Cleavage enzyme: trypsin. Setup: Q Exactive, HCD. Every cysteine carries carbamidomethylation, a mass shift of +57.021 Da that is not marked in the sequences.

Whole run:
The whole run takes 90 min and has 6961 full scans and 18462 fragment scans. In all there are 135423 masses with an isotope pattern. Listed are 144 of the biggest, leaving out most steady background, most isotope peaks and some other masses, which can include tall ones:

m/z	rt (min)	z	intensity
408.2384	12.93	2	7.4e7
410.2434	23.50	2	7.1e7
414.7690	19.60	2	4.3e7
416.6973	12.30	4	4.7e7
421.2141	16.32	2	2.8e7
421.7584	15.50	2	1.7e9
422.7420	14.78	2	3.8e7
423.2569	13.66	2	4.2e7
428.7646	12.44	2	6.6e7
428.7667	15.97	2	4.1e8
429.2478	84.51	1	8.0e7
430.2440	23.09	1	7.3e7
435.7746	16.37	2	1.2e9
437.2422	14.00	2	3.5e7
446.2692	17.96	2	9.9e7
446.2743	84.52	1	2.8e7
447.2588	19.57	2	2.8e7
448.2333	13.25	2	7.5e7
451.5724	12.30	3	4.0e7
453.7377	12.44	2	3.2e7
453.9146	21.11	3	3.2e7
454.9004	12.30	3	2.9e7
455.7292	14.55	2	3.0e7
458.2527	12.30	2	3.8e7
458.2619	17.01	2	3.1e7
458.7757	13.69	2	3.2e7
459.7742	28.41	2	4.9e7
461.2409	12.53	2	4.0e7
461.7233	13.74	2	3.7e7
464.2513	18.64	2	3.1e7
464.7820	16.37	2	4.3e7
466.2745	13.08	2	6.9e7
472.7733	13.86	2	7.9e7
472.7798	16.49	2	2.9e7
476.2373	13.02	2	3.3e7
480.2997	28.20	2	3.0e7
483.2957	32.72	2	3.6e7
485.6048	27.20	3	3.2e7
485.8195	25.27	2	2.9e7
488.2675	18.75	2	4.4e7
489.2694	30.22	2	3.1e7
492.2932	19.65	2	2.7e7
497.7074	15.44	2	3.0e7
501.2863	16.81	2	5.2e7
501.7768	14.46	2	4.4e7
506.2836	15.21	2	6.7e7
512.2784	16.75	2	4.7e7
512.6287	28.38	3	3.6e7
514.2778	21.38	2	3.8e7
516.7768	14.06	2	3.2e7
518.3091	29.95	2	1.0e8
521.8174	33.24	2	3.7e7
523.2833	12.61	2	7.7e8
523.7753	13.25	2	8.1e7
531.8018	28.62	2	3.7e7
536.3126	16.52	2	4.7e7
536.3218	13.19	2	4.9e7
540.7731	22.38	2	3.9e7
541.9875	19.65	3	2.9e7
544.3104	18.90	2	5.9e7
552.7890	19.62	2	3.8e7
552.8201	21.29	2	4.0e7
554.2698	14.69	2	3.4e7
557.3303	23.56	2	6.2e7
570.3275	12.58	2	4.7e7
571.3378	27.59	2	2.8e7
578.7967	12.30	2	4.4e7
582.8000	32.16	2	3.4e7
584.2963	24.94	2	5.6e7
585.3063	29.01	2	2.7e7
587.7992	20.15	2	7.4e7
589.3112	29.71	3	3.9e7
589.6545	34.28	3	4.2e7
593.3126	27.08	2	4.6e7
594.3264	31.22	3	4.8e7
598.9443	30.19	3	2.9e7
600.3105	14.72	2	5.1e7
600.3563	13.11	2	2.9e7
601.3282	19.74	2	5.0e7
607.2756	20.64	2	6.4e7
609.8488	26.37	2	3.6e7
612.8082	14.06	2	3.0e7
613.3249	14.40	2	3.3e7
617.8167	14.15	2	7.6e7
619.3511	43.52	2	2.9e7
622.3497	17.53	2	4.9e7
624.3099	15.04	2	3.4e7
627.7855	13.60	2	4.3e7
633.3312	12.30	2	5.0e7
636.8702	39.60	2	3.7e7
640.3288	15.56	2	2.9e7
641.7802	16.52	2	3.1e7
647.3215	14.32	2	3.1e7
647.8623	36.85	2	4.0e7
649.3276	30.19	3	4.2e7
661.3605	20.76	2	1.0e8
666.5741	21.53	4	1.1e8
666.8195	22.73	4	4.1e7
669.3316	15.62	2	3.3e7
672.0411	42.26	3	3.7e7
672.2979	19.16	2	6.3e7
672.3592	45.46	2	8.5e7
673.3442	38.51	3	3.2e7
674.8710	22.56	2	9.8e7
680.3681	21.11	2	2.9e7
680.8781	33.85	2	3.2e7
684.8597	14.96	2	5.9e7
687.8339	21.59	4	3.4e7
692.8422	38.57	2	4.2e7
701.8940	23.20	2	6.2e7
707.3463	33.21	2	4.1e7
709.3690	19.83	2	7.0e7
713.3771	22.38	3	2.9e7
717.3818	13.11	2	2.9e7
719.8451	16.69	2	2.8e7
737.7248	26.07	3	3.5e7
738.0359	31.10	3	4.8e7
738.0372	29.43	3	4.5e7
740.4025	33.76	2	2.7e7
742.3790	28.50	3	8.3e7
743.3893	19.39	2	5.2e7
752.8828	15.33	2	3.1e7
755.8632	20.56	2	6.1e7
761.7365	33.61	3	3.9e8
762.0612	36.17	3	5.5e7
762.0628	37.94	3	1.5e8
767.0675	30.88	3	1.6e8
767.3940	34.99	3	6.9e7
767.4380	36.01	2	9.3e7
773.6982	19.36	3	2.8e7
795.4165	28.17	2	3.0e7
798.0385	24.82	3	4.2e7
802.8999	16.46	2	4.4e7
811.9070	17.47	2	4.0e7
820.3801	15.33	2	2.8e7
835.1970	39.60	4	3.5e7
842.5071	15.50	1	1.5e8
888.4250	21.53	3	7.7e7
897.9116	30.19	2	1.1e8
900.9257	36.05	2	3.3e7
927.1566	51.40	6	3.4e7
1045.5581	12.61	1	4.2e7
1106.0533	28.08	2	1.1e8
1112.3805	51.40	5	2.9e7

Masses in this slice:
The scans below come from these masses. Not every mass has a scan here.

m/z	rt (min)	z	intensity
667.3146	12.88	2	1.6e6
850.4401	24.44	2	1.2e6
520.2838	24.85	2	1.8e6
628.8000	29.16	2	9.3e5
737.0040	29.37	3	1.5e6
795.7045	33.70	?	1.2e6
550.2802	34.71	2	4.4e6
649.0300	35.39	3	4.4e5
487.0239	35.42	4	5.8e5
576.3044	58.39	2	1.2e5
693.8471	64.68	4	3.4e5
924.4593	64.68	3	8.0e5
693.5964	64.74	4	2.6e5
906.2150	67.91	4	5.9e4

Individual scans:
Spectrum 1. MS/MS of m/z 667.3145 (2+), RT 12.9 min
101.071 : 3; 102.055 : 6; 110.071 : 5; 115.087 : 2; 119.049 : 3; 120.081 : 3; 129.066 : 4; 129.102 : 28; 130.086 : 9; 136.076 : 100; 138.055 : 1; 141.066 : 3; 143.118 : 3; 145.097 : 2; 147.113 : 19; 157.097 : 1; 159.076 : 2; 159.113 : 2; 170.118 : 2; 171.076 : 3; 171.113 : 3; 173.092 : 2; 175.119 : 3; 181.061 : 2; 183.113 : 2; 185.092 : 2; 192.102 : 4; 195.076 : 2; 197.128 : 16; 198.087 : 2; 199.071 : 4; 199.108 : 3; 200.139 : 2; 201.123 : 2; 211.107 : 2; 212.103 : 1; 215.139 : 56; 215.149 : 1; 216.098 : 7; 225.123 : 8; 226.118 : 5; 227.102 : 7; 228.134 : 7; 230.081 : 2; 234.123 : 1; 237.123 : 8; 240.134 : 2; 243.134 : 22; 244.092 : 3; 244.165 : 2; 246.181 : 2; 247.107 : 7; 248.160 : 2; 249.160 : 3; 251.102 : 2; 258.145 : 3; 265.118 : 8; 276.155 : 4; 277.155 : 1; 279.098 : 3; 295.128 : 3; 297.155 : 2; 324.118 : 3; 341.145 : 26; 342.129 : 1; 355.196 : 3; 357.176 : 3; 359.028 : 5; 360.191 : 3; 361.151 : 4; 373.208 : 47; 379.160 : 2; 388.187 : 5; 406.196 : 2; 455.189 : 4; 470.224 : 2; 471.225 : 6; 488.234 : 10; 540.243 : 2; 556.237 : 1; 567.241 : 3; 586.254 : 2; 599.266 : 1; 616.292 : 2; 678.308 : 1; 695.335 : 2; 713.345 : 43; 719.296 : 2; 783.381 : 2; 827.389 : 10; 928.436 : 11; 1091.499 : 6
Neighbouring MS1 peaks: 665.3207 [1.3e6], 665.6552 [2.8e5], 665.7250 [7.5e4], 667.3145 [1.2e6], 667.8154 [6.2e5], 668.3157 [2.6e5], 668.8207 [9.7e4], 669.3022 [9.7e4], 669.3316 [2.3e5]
Shortlist:
- ELYTNPQDPEK	90%
Peak annotations: Imm-Q 101.071 | a1 102.055 | y1-H2O 129.102 | y1-NH3 130.086 | Imm-Y 136.076 | y1 147.113 | TN-H2O internal 198.087 | PE-CO internal 199.108 | NP internal 212.103 | a2 215.139 | TN internal 216.098 | b2-H2O 225.123 | PQ internal 226.118 | PE internal 227.102 | YT-CO internal 237.123 | b2 243.134 | QD internal 244.092 | YT-H2O internal 247.107 | LY-CO internal 249.160 | y2-H2O 258.145 | YT internal 265.118 | y2 276.155 | LY internal 277.155 | DPE-H2O internal 324.118 | PQD internal 341.145 | DPE internal 342.129 | y3-H2O 355.196 | y6(2+) 357.176 | YTN-H2O internal 361.151 | y3 373.208 | YTN internal 379.160 | b3-H2O 388.187 | b3 406.196 | NPQD internal 455.189 | y4-H2O 470.224 | y4 488.234 | PQDPE internal 567.241 | y5-NH3 599.266 | y5 616.292 | y6-H2O 695.335 | y6 713.345 | y7 827.389 | y8 928.436 | y9 1091.499

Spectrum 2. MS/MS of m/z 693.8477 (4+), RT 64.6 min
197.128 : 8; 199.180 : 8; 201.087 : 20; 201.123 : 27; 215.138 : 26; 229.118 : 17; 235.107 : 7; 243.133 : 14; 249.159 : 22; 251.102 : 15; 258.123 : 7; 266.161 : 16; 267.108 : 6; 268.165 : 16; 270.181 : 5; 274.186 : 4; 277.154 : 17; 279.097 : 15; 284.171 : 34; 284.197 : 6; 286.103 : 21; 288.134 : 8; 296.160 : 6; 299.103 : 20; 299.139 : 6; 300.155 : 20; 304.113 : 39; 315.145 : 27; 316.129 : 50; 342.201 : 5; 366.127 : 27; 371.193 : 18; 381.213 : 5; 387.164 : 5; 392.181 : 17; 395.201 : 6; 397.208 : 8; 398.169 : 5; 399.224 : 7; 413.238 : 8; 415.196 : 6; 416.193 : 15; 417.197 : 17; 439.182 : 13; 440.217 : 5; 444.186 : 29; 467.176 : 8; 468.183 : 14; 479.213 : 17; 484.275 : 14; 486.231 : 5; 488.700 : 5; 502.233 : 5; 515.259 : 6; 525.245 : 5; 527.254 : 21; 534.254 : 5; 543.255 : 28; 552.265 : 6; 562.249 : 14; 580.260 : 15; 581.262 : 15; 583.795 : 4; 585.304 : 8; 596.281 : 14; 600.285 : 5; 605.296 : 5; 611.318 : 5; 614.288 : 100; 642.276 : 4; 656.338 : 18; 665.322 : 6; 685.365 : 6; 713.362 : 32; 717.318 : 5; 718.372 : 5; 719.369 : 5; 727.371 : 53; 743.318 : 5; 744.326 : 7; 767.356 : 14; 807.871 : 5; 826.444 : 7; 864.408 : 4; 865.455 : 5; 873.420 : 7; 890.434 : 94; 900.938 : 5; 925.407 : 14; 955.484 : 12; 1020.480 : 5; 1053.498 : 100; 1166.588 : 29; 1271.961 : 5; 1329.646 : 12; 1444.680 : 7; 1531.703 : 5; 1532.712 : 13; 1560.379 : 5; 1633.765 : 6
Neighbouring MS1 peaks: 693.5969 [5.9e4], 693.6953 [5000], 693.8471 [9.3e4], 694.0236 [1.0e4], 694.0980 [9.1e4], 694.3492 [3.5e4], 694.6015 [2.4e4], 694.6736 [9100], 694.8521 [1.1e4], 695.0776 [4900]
Shortlist:
- GAWEVIGIEALTSDYLYYISNEHK picked at isotope +1	99%
Peak annotations: LT-H2O internal 197.128 | EA internal 201.087 | IS internal 201.123 | LT internal 215.138 | EV internal 229.118 | IE internal 243.133 | YL-CO internal 249.159 | DY-CO internal 251.102 | AW internal 258.123 | y2-H2O 266.161 | EH internal 267.108 | VIG internal 270.181 | YL internal 277.154 | DY internal 279.097 | y2 284.171 | IGI internal 284.197 | TSD-H2O internal 286.103 | WE-CO internal 288.134 | GIE internal 300.155 | TSD internal 304.113 | b3 315.145 | WE internal 316.129 | EVI internal 342.201 | SDY internal 366.127 | GIEA internal 371.193 | AWE internal 387.164 | DYL internal 392.181 | y3-H2O 395.201 | EVIG internal 399.224 | IGIE internal 413.238 | WEV internal 415.196 | a4 416.193 | LTSD internal 417.197 | YLY internal 440.217 | b4 444.186 | TSDY internal 467.176 | SNEH internal 468.183 | SDYL internal 479.213 | AWEV internal 486.231 | a5 515.259 | b5-H2O 525.245 | y4 527.254 | b5 543.255 | y9(2+) 583.795 | y5-H2O 596.281 | y5 614.288 | b6 656.338 | y10(2+) 665.322 | a7 685.365 | b7 713.362 | y6 727.371 | y13-H2O(2+) 807.871 | b8 826.444 | y14-H2O(2+) 864.408 | y14(2+) 873.420 | y7 890.434 | b9 955.484 | y8 1053.498 | y9 1166.588 | y10 1329.646 | y11 1444.680 | y12 1531.703 | y12 iso1 1532.712

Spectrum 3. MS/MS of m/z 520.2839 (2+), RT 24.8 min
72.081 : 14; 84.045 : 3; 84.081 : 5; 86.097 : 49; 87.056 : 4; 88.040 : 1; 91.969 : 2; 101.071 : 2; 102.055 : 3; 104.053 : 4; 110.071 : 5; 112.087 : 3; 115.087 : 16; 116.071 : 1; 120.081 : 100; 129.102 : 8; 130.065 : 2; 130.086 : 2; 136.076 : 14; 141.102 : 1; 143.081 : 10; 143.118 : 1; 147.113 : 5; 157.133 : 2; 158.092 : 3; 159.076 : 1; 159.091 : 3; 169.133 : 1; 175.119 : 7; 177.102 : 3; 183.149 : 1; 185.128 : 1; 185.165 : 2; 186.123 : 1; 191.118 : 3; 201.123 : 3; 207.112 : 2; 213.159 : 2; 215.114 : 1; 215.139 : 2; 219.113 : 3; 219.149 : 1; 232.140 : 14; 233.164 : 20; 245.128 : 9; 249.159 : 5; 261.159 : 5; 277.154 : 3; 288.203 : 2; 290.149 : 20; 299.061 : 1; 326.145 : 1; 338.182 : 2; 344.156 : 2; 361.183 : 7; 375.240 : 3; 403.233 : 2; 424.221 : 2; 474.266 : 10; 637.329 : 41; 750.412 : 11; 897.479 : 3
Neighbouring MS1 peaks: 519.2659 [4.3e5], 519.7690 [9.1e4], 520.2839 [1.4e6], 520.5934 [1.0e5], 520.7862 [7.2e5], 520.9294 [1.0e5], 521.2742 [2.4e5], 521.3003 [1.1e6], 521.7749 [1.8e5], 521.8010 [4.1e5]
Shortlist: none found

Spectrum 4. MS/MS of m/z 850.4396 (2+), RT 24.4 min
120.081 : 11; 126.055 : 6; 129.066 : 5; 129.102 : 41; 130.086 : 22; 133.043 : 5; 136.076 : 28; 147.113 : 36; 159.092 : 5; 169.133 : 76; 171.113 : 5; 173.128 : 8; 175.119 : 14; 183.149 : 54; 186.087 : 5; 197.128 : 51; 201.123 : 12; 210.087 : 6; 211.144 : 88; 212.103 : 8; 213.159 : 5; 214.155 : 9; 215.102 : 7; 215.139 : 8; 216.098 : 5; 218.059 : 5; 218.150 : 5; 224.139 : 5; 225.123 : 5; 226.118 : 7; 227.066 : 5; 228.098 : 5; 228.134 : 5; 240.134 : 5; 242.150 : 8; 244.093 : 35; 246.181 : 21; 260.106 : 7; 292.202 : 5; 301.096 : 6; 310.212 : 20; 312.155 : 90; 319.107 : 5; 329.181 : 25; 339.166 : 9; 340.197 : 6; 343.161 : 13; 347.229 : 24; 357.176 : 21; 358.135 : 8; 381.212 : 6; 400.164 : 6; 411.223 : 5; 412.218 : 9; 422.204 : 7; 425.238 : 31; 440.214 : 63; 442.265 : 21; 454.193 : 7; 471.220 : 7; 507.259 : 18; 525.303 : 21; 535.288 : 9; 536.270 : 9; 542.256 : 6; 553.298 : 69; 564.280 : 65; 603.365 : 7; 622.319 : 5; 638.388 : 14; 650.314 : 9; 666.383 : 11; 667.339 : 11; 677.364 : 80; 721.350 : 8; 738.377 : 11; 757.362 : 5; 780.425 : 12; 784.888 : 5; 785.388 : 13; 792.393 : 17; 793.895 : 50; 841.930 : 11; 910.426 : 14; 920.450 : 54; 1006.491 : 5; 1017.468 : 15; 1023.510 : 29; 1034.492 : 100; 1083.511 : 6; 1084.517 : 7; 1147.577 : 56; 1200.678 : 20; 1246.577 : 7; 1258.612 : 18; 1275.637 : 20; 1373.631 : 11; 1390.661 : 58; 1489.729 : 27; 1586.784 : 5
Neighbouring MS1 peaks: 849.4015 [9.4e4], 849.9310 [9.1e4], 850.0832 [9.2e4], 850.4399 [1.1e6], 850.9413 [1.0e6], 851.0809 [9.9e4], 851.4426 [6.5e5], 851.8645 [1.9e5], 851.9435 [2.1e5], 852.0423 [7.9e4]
Shortlist:
- VPVEQLNAGDIGCTVK	99%
Peak annotations: AG internal 129.066 | y1-H2O 129.102 | y1-NH3 130.086 | Imm-C(cam) 133.043 | y1 147.113 | a2 169.133 | IG internal 171.113 | TV-CO internal 173.128 | NA internal 186.087 | b2 197.128 | TV internal 201.123 | QL-CO internal 214.155 | GC internal 218.059 | LN internal 228.134 | QL internal 242.150 | AGD internal 244.093 | y2 246.181 | GCT-H2O internal 301.096 | GCT internal 319.107 | VEQ-H2O internal 339.166 | GDIG internal 343.161 | y3 347.229 | VEQ internal 357.176 | NAGD internal 358.135 | b4 425.238 | y4 507.259 | a5 525.303 | b5-H2O 535.288 | b5-NH3 536.270 | b5 553.298 | y5 564.280 | a6 638.388 | b6 666.383 | y6 677.364 | b7 780.425 | y7 792.393 | parent-NH3(2+) 841.930 | y9 920.450 | b10-NH3 1006.491 | y10-NH3 1017.468 | b10 1023.510 | y10 1034.492 | y11 1147.577 | y12-NH3 1258.612 | y12 1275.637

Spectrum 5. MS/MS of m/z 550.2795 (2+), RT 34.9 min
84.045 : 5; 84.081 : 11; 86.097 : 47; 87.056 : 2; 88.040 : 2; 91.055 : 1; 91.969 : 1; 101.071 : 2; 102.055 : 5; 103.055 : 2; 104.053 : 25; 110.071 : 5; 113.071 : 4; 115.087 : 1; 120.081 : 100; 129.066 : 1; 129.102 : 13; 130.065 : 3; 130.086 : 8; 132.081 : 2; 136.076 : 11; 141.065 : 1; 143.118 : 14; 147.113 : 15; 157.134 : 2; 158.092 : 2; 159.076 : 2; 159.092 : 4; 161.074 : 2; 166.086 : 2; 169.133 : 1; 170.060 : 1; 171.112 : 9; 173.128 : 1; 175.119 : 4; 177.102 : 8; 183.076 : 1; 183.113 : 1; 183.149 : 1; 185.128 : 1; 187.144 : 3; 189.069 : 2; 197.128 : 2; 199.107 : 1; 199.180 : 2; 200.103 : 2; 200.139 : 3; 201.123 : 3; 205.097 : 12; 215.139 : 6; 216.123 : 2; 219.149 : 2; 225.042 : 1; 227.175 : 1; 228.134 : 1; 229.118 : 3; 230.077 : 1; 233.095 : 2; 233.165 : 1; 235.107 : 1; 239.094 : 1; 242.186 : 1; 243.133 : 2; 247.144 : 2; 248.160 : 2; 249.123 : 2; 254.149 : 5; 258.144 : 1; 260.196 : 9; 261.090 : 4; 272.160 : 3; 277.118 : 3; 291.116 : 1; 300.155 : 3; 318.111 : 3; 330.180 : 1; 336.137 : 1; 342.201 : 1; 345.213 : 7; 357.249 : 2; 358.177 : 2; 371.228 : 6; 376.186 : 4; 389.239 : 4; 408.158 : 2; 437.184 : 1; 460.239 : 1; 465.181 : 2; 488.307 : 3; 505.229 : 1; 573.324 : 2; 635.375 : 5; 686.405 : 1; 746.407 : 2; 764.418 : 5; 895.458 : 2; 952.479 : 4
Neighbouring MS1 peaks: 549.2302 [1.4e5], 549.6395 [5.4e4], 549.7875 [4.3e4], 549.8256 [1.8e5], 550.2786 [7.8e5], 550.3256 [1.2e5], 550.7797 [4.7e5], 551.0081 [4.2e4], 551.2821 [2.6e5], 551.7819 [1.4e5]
Shortlist:
- FGMEFVELK	99%
Peak annotations: Imm-E-H2O 84.045 | Imm-K-NH3 84.081 | Imm-L/I 86.097 | Imm-E 102.055 | Imm-M 104.053 | Imm-F 120.081 | y1-H2O 129.102 | y1-NH3 130.086 | y1 147.113 | GM-CO internal 161.074 | a2 177.102 | GM internal 189.069 | VE-CO internal 201.123 | b2 205.097 | EL-CO internal 215.139 | FV-CO internal 219.149 | VE internal 229.118 | ME-CO internal 233.095 | y2-H2O 242.186 | EL internal 243.133 | FV internal 247.144 | EF-CO internal 249.123 | y2 260.196 | ME internal 261.090 | EF internal 277.118 | GME internal 318.111 | b3 336.137 | VEL internal 342.201 | EFV-H2O internal 358.177 | y3-H2O 371.228 | EFV internal 376.186 | y3 389.239 | MEF internal 408.158 | a4 437.184 | b4 465.181 | y4 488.307 | EFVE internal 505.229 | y5 635.375 | y6-H2O 746.407 | y6 764.418 | y7 895.458 | y8 952.479

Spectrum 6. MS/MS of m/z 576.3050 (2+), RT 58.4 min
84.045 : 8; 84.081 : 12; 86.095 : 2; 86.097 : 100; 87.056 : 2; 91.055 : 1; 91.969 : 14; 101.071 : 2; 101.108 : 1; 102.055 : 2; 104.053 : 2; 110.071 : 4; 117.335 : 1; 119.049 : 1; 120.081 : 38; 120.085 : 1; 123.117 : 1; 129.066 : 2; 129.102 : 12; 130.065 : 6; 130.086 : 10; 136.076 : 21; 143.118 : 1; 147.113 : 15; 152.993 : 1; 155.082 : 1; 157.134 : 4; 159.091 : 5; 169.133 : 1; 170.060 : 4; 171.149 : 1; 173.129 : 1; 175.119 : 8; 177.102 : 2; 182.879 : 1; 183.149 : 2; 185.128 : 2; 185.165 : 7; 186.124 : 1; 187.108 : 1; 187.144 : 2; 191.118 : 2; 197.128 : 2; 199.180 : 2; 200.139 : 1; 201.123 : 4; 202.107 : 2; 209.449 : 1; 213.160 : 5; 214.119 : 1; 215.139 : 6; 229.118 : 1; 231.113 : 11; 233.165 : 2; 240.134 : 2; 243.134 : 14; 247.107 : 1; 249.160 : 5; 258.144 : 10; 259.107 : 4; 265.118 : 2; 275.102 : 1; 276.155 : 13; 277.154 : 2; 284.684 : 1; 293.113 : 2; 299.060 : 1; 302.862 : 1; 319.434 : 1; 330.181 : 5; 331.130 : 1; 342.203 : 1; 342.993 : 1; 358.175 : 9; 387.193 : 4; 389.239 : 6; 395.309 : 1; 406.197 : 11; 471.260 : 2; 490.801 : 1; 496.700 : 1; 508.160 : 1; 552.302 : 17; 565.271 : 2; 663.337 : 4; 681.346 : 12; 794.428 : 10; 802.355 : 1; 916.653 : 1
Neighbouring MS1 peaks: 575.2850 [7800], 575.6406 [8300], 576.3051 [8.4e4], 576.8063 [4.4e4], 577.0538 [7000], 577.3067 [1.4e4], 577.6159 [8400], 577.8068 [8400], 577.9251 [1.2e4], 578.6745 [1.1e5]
Shortlist:
- [-17.0265]-QFVLEYLEK	99%
Peak annotations: a1 84.045 | Imm-K-NH3 84.081 | Imm-L/I 86.097 | Imm-Q 101.071 | Imm-K 101.108 | Imm-E 102.055 | Imm-F 120.081 | y1-H2O 129.102 | y1-NH3 130.086 | Imm-Y 136.076 | y1 147.113 | VL-CO internal 185.165 | VL internal 213.160 | LE-CO internal 215.139 | a2 231.113 | LE internal 243.134 | YL-CO internal 249.160 | y2-H2O 258.144 | b2 259.107 | EY-CO internal 265.118 | EY-H2O internal 275.102 | y2 276.155 | YL internal 277.154 | EY internal 293.113 | a3 330.181 | VLE internal 342.203 | b3 358.175 | y3 389.239 | LEY internal 406.197 | b4 471.260 | y4 552.302 | y5-H2O 663.337 | y5 681.346 | y6 794.428

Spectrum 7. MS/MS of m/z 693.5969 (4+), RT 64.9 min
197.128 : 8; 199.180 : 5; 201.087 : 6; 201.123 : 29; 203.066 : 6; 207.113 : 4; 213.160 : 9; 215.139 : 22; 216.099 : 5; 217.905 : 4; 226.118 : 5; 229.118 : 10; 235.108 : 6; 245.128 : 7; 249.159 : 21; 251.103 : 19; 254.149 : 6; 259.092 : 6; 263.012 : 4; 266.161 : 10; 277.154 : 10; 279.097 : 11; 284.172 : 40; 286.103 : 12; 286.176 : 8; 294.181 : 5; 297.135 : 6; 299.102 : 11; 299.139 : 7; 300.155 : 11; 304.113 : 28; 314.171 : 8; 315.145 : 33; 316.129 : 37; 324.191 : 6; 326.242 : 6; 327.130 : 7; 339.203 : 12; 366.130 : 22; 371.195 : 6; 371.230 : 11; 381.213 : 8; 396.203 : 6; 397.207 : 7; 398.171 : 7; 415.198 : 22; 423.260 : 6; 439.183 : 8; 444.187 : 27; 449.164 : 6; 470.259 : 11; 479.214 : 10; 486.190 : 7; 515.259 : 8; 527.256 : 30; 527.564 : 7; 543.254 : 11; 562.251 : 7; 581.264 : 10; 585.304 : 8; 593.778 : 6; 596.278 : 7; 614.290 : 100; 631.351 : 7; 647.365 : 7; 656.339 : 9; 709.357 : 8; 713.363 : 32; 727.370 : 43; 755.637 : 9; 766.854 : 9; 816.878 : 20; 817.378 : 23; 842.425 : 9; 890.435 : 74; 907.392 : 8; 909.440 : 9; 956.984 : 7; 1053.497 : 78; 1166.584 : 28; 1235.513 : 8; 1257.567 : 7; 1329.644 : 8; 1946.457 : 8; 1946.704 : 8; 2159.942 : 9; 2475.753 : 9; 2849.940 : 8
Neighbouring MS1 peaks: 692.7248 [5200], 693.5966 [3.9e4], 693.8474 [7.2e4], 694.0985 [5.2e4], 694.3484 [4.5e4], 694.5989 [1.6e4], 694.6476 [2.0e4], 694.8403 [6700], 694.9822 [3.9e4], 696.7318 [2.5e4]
Shortlist:
- GAWEVIGIEALTSDYLYYISNEHK	99%
Peak annotations: LT-H2O internal 197.128 | EA internal 201.087 | IS internal 201.123 | SD internal 203.066 | y3(2+) 207.113 | VI internal 213.160 | LT internal 215.139 | EV internal 229.118 | YL-CO internal 249.159 | DY-CO internal 251.103 | y2-H2O 266.161 | YL internal 277.154 | DY internal 279.097 | y2 284.172 | TSD-H2O internal 286.103 | ALT internal 286.176 | b3-H2O 297.135 | y5-NH3(2+) 299.139 | GIE internal 300.155 | TSD internal 304.113 | IEA internal 314.171 | b3 315.145 | WE internal 316.129 | SDY internal 366.130 | GIEA internal 371.195 | WEV internal 415.198 | b4 444.187 | SDYL internal 479.214 | a5 515.259 | y4 527.256 | b5 543.254 | y5-H2O 596.278 | y5 614.290 | b6 656.339 | y6-H2O 709.357 | b7 713.363 | y6 727.370 | y13(2+) 816.878 | y13(2+) iso1 817.378 | y7 890.435 | y8 1053.497 | y9 1166.584 | y10 1329.644

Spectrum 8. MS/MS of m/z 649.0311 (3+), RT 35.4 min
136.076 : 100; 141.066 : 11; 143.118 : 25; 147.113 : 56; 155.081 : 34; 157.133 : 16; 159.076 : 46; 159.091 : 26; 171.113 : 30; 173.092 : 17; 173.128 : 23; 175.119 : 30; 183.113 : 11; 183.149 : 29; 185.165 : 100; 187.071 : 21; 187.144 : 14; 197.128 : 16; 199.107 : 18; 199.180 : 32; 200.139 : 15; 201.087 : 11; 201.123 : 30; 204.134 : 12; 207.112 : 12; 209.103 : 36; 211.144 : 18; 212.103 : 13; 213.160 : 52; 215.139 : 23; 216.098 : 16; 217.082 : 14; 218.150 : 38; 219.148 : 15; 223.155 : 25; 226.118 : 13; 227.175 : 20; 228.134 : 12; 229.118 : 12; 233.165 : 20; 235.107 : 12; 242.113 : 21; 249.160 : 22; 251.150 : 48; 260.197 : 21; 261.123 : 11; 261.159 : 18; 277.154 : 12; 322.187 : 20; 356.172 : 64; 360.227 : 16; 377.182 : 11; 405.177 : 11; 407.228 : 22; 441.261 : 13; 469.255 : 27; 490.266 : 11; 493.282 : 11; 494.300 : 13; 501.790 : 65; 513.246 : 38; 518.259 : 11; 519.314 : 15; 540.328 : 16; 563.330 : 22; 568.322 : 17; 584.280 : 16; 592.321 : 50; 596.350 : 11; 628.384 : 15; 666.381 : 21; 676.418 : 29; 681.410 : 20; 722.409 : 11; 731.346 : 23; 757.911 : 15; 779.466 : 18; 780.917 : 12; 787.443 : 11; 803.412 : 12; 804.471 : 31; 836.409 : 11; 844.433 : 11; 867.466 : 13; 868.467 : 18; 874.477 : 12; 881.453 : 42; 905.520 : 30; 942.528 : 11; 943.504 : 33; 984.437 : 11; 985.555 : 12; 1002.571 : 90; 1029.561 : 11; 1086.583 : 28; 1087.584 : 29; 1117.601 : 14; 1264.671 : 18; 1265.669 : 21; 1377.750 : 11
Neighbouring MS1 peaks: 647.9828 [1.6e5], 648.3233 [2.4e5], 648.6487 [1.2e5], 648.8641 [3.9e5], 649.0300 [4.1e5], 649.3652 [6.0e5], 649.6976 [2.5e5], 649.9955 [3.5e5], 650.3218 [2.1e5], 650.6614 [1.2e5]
Shortlist:
- VLFAHLFDPTQLRPYK	99%
Peak annotations: Imm-Y 136.076 | y1 147.113 | a2 185.165 | b2 213.160 | AHL internal 322.187 | FAH internal 356.172 | b3 360.227 | y3 407.228 | LFAH internal 469.255 | y8(2+) 501.790 | HLFD internal 513.246 | a5 540.328 | y4 563.330 | b5 568.322 | PTQLR internal 596.350 | y5 676.418 | b6 681.410 | y12(2+) 757.911 | y6-NH3 787.443 | y6 804.471 | y7 905.520 | b8 943.504 | y8-NH3 985.555 | y8 1002.571 | y9 1117.601 | y10 1264.671 | y10 iso1 1265.669 | y11 1377.750

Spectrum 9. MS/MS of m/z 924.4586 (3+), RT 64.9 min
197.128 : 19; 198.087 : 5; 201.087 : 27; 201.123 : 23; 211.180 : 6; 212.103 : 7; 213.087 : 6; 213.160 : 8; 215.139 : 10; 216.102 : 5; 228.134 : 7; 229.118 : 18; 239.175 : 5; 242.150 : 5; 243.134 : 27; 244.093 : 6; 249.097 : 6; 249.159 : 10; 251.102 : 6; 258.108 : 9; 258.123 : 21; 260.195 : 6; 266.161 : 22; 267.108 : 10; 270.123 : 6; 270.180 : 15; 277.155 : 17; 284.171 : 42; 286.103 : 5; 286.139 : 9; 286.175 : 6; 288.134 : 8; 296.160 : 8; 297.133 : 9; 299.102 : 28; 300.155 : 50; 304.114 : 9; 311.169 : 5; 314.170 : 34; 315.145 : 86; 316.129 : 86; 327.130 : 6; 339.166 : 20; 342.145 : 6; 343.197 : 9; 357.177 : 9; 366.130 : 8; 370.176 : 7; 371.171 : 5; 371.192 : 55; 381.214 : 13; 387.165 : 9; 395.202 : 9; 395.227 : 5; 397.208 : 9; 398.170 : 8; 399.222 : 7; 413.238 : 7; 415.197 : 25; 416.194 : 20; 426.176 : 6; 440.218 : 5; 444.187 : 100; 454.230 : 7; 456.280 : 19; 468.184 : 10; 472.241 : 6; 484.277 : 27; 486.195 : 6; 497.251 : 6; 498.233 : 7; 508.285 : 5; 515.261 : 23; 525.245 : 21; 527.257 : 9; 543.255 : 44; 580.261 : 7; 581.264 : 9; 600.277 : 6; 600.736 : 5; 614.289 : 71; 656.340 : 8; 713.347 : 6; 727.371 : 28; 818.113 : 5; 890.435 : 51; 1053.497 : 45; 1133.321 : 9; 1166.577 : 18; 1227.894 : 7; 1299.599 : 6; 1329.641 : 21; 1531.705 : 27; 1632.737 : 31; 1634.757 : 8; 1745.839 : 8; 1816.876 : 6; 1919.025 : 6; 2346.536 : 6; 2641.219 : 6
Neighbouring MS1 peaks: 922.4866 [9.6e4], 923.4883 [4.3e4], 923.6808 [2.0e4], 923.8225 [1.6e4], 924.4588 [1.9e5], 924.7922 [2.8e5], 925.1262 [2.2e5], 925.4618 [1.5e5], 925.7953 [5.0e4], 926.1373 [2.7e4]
The same neutral mass as scan 7, at another charge and at about the same time. The peaks in common include that scan's y2, y4, y5, y6, y7, y8, y9 and y10.
Shortlist:
- GAWEVIGIEALTSDYLYYISNEHK	99%
Peak annotations: y2-H2O 266.161 | VIG internal 270.180 | y2 284.171 | TSD-H2O internal 286.103 | ALT internal 286.175 | IEA-H2O internal 296.160 | b3-H2O 297.133 | GIE internal 300.155 | TSD internal 304.114 | IEA internal 314.170 | b3 315.145 | SDY internal 366.130 | GIEA internal 371.192 | AWE internal 387.165 | y3-H2O 395.202 | EVIG internal 399.222 | IGIE internal 413.238 | WEV internal 415.197 | a4 416.194 | b4-H2O 426.176 | YLY internal 440.218 | b4 444.187 | SNEH internal 468.184 | a5 515.261 | b5-H2O 525.245 | y4 527.257 | b5 543.255 | y5 614.289 | b6 656.340 | y6 727.371 | y7 890.435 | y8 1053.497 | y9 1166.577 | y10 1329.641 | y12 1531.705 | y13 1632.737 | y14 1745.839 | y15 1816.876

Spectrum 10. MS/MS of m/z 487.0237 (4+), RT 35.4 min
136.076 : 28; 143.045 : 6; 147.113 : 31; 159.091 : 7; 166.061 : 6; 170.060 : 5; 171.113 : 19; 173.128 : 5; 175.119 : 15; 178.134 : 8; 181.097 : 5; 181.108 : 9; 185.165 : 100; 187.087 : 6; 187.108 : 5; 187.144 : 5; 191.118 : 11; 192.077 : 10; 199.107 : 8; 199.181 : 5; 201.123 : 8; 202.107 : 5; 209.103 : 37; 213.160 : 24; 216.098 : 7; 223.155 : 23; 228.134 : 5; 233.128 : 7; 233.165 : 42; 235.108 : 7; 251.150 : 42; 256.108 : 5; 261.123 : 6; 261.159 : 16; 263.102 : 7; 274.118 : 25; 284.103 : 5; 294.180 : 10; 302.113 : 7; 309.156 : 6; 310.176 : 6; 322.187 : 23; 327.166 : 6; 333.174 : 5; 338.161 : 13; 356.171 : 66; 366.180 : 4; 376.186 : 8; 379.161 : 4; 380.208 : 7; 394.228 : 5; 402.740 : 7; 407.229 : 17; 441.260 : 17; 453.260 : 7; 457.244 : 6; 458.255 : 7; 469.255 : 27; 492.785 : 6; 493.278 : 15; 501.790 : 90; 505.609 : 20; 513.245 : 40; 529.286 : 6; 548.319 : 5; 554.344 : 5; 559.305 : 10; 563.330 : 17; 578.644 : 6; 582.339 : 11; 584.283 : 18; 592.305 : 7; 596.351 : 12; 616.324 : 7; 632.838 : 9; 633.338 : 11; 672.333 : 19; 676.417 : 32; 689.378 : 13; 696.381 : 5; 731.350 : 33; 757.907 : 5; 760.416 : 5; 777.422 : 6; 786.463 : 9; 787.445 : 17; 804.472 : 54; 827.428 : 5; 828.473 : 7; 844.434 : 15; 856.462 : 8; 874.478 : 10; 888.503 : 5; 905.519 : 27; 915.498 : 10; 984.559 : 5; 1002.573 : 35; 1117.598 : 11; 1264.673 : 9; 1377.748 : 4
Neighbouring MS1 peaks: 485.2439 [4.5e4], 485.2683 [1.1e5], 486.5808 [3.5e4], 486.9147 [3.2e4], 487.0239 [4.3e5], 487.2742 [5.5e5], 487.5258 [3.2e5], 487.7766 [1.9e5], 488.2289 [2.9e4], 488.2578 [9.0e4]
The same neutral mass as scan 8, in a different charge state and at about the same time. Shared peaks include that scan's y6, y7, y8, y8(2+), y9, y10, y11 and y12(2+).
Shortlist:
- VLFAHLFDPTQLRPYK	99%
Peak annotations: Imm-Y 136.076 | y1 147.113 | PT-CO internal 171.113 | PT-H2O internal 181.097 | AH-CO internal 181.108 | a2 185.165 | PT internal 199.107 | AH internal 209.103 | b2 213.160 | HL-CO internal 223.155 | PY-CO internal 233.128 | LF-CO internal 233.165 | FD-CO internal 235.108 | HL internal 251.150 | PY internal 261.123 | LF internal 261.159 | FD internal 263.102 | PTQ-H2O internal 309.156 | y2 310.176 | AHL internal 322.187 | PTQ internal 327.166 | FAH internal 356.171 | LFD internal 376.186 | y6-NH3(2+) 394.228 | y6(2+) 402.740 | y3 407.229 | y7(2+) 453.260 | LFAH internal 469.255 | y8-H2O(2+) 492.785 | y8-NH3(2+) 493.278 | y8(2+) 501.790 | y12(3+) 505.609 | HLFD internal 513.245 | y13(3+) 529.286 | y9(2+) 559.305 | y4 563.330 | PTQLR internal 596.351 | y10(2+) 632.838 | y10(2+) iso1 633.338 | y5 676.417 | y11(2+) 689.378 | y12(2+) 757.907 | y6-NH3 787.445 | y6 804.472 | b7 828.473 | y7 905.519 | y8-H2O 984.559 | y8 1002.573 | y9 1117.598 | y10 1264.673 | y11 1377.748

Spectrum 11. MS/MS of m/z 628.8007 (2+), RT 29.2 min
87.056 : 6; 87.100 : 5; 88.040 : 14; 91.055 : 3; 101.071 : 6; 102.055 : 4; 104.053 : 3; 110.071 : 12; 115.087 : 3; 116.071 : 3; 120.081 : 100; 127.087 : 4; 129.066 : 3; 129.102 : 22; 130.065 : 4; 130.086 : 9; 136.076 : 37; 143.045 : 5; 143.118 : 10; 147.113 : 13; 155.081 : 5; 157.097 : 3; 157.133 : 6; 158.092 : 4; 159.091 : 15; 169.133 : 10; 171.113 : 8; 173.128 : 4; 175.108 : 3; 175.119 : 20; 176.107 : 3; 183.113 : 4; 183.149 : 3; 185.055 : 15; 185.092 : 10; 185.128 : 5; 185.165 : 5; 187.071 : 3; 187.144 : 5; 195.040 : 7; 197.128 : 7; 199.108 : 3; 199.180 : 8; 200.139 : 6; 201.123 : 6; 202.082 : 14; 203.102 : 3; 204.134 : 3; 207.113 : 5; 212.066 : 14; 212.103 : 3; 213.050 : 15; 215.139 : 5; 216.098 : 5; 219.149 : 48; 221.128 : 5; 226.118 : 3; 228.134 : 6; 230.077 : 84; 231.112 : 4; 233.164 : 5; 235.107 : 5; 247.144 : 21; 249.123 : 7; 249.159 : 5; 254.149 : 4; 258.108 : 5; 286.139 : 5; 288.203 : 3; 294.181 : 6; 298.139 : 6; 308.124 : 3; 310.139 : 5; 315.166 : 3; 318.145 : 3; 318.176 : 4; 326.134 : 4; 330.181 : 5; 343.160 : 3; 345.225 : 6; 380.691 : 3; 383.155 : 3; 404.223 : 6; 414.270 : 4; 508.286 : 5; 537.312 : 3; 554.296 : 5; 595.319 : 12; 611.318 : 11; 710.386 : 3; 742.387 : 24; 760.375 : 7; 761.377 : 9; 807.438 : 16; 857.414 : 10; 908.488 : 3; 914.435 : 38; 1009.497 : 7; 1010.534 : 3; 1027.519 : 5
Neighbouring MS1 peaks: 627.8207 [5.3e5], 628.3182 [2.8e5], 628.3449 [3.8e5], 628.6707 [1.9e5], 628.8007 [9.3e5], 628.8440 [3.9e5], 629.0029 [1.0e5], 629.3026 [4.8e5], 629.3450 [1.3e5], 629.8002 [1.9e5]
Shortlist:
- DNIGDFSYGIR	99%
Peak annotations: Imm-N 87.056 | a1 88.040 | Imm-F 120.081 | Imm-Y 136.076 | IG-CO internal 143.118 | y1-NH3 158.092 | IG internal 171.113 | y1 175.119 | NI-CO internal 200.139 | a2 202.082 | FS-CO internal 207.113 | b2-H2O 212.066 | b2-NH3 213.050 | NI internal 228.134 | b2 230.077 | FS internal 235.107 | IGD internal 286.139 | y2 288.203 | SYG internal 308.124 | a3 315.166 | b3-NH3 326.134 | b3 343.160 | y3 345.225 | b4-NH3 383.155 | y4 508.286 | y5 595.319 | y6 742.387 | y7 857.414 | y8 914.435 | y9 1027.519

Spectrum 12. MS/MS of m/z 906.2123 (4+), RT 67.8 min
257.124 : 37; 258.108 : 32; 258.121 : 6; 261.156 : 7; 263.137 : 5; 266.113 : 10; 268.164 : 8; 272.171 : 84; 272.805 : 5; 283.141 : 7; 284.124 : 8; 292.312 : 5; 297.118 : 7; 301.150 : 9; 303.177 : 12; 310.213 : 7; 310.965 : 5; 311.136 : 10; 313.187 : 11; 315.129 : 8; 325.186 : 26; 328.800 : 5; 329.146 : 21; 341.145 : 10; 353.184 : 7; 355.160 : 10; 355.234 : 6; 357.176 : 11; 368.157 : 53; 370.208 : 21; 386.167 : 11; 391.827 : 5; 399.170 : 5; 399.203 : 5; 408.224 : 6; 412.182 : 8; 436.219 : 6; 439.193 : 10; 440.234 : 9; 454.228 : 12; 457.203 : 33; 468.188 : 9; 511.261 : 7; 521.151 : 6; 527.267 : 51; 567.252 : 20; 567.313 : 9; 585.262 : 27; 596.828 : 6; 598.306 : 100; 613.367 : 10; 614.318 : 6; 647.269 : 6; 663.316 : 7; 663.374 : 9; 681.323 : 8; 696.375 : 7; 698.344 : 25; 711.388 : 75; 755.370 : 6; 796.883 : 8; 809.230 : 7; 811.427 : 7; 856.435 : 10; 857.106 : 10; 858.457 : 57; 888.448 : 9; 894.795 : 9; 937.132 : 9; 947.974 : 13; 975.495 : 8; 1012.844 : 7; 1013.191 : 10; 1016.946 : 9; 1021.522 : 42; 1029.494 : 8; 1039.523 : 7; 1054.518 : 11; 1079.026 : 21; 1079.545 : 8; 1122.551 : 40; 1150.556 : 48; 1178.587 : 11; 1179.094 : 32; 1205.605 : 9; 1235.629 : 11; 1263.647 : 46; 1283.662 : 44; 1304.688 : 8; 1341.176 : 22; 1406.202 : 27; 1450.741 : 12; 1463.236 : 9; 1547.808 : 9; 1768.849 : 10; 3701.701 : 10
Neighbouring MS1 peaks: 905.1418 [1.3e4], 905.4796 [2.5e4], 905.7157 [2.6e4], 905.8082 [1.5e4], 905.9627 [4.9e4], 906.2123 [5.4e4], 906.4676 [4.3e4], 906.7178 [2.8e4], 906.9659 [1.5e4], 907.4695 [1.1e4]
Shortlist:
- AGAEGAQIIENPILSN[+0.9840]FKEGMSVLEYFIASHGAR picked at isotope +1	85%
Peak annotations: GAQ internal 257.124 | GAE internal 258.108 | a4 301.150 | y3 303.177 | b4-H2O 311.136 | AQI internal 313.187 | GAEG internal 315.129 | NPI internal 325.186 | b4 329.146 | ENP internal 341.145 | QII internal 355.234 | IEN internal 357.176 | b5-H2O 368.157 | GAQI internal 370.208 | b5 386.167 | b6-H2O 439.193 | y4 440.234 | IENP internal 454.228 | b6 457.203 | y9(2+) 511.261 | y5 527.267 | b7-H2O 567.252 | b7 585.262 | y6 598.306 | b8-NH3 681.323 | b8 698.344 | y7 711.388 | b9 811.427 | y23(3+) 856.435 | y8 858.457 | y17(2+) 947.974 | y27(3+) 1012.844 | y9 1021.522 | b11 1054.518 | y19(2+) 1079.026 | y20(2+) 1122.551 | y10 1150.556 | y21(2+) 1179.094 | y22(2+) 1235.629 | y11 1263.647 | y24(2+) 1341.176

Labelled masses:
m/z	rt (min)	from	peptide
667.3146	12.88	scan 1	ELYTNPQDPEK
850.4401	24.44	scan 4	VPVEQLNAGDIGCTVK
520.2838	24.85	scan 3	unknown
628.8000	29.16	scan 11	DNIGDFSYGIR
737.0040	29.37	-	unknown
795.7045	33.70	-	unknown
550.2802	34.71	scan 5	FGMEFVELK
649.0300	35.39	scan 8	VLFAHLFDPTQLRPYK
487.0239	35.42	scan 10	VLFAHLFDPTQLRPYK
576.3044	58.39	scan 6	[-17.0265]-QFVLEYLEK
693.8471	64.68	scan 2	GAWEVIGIEALTSDYLYYISNEHK picked at isotope +1
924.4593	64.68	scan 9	GAWEVIGIEALTSDYLYYISNEHK
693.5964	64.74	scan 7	GAWEVIGIEALTSDYLYYISNEHK
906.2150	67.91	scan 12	AGAEGAQIIENPILSN[+0.9840]FKEGMSVLEYFIASHGAR picked at isotope +1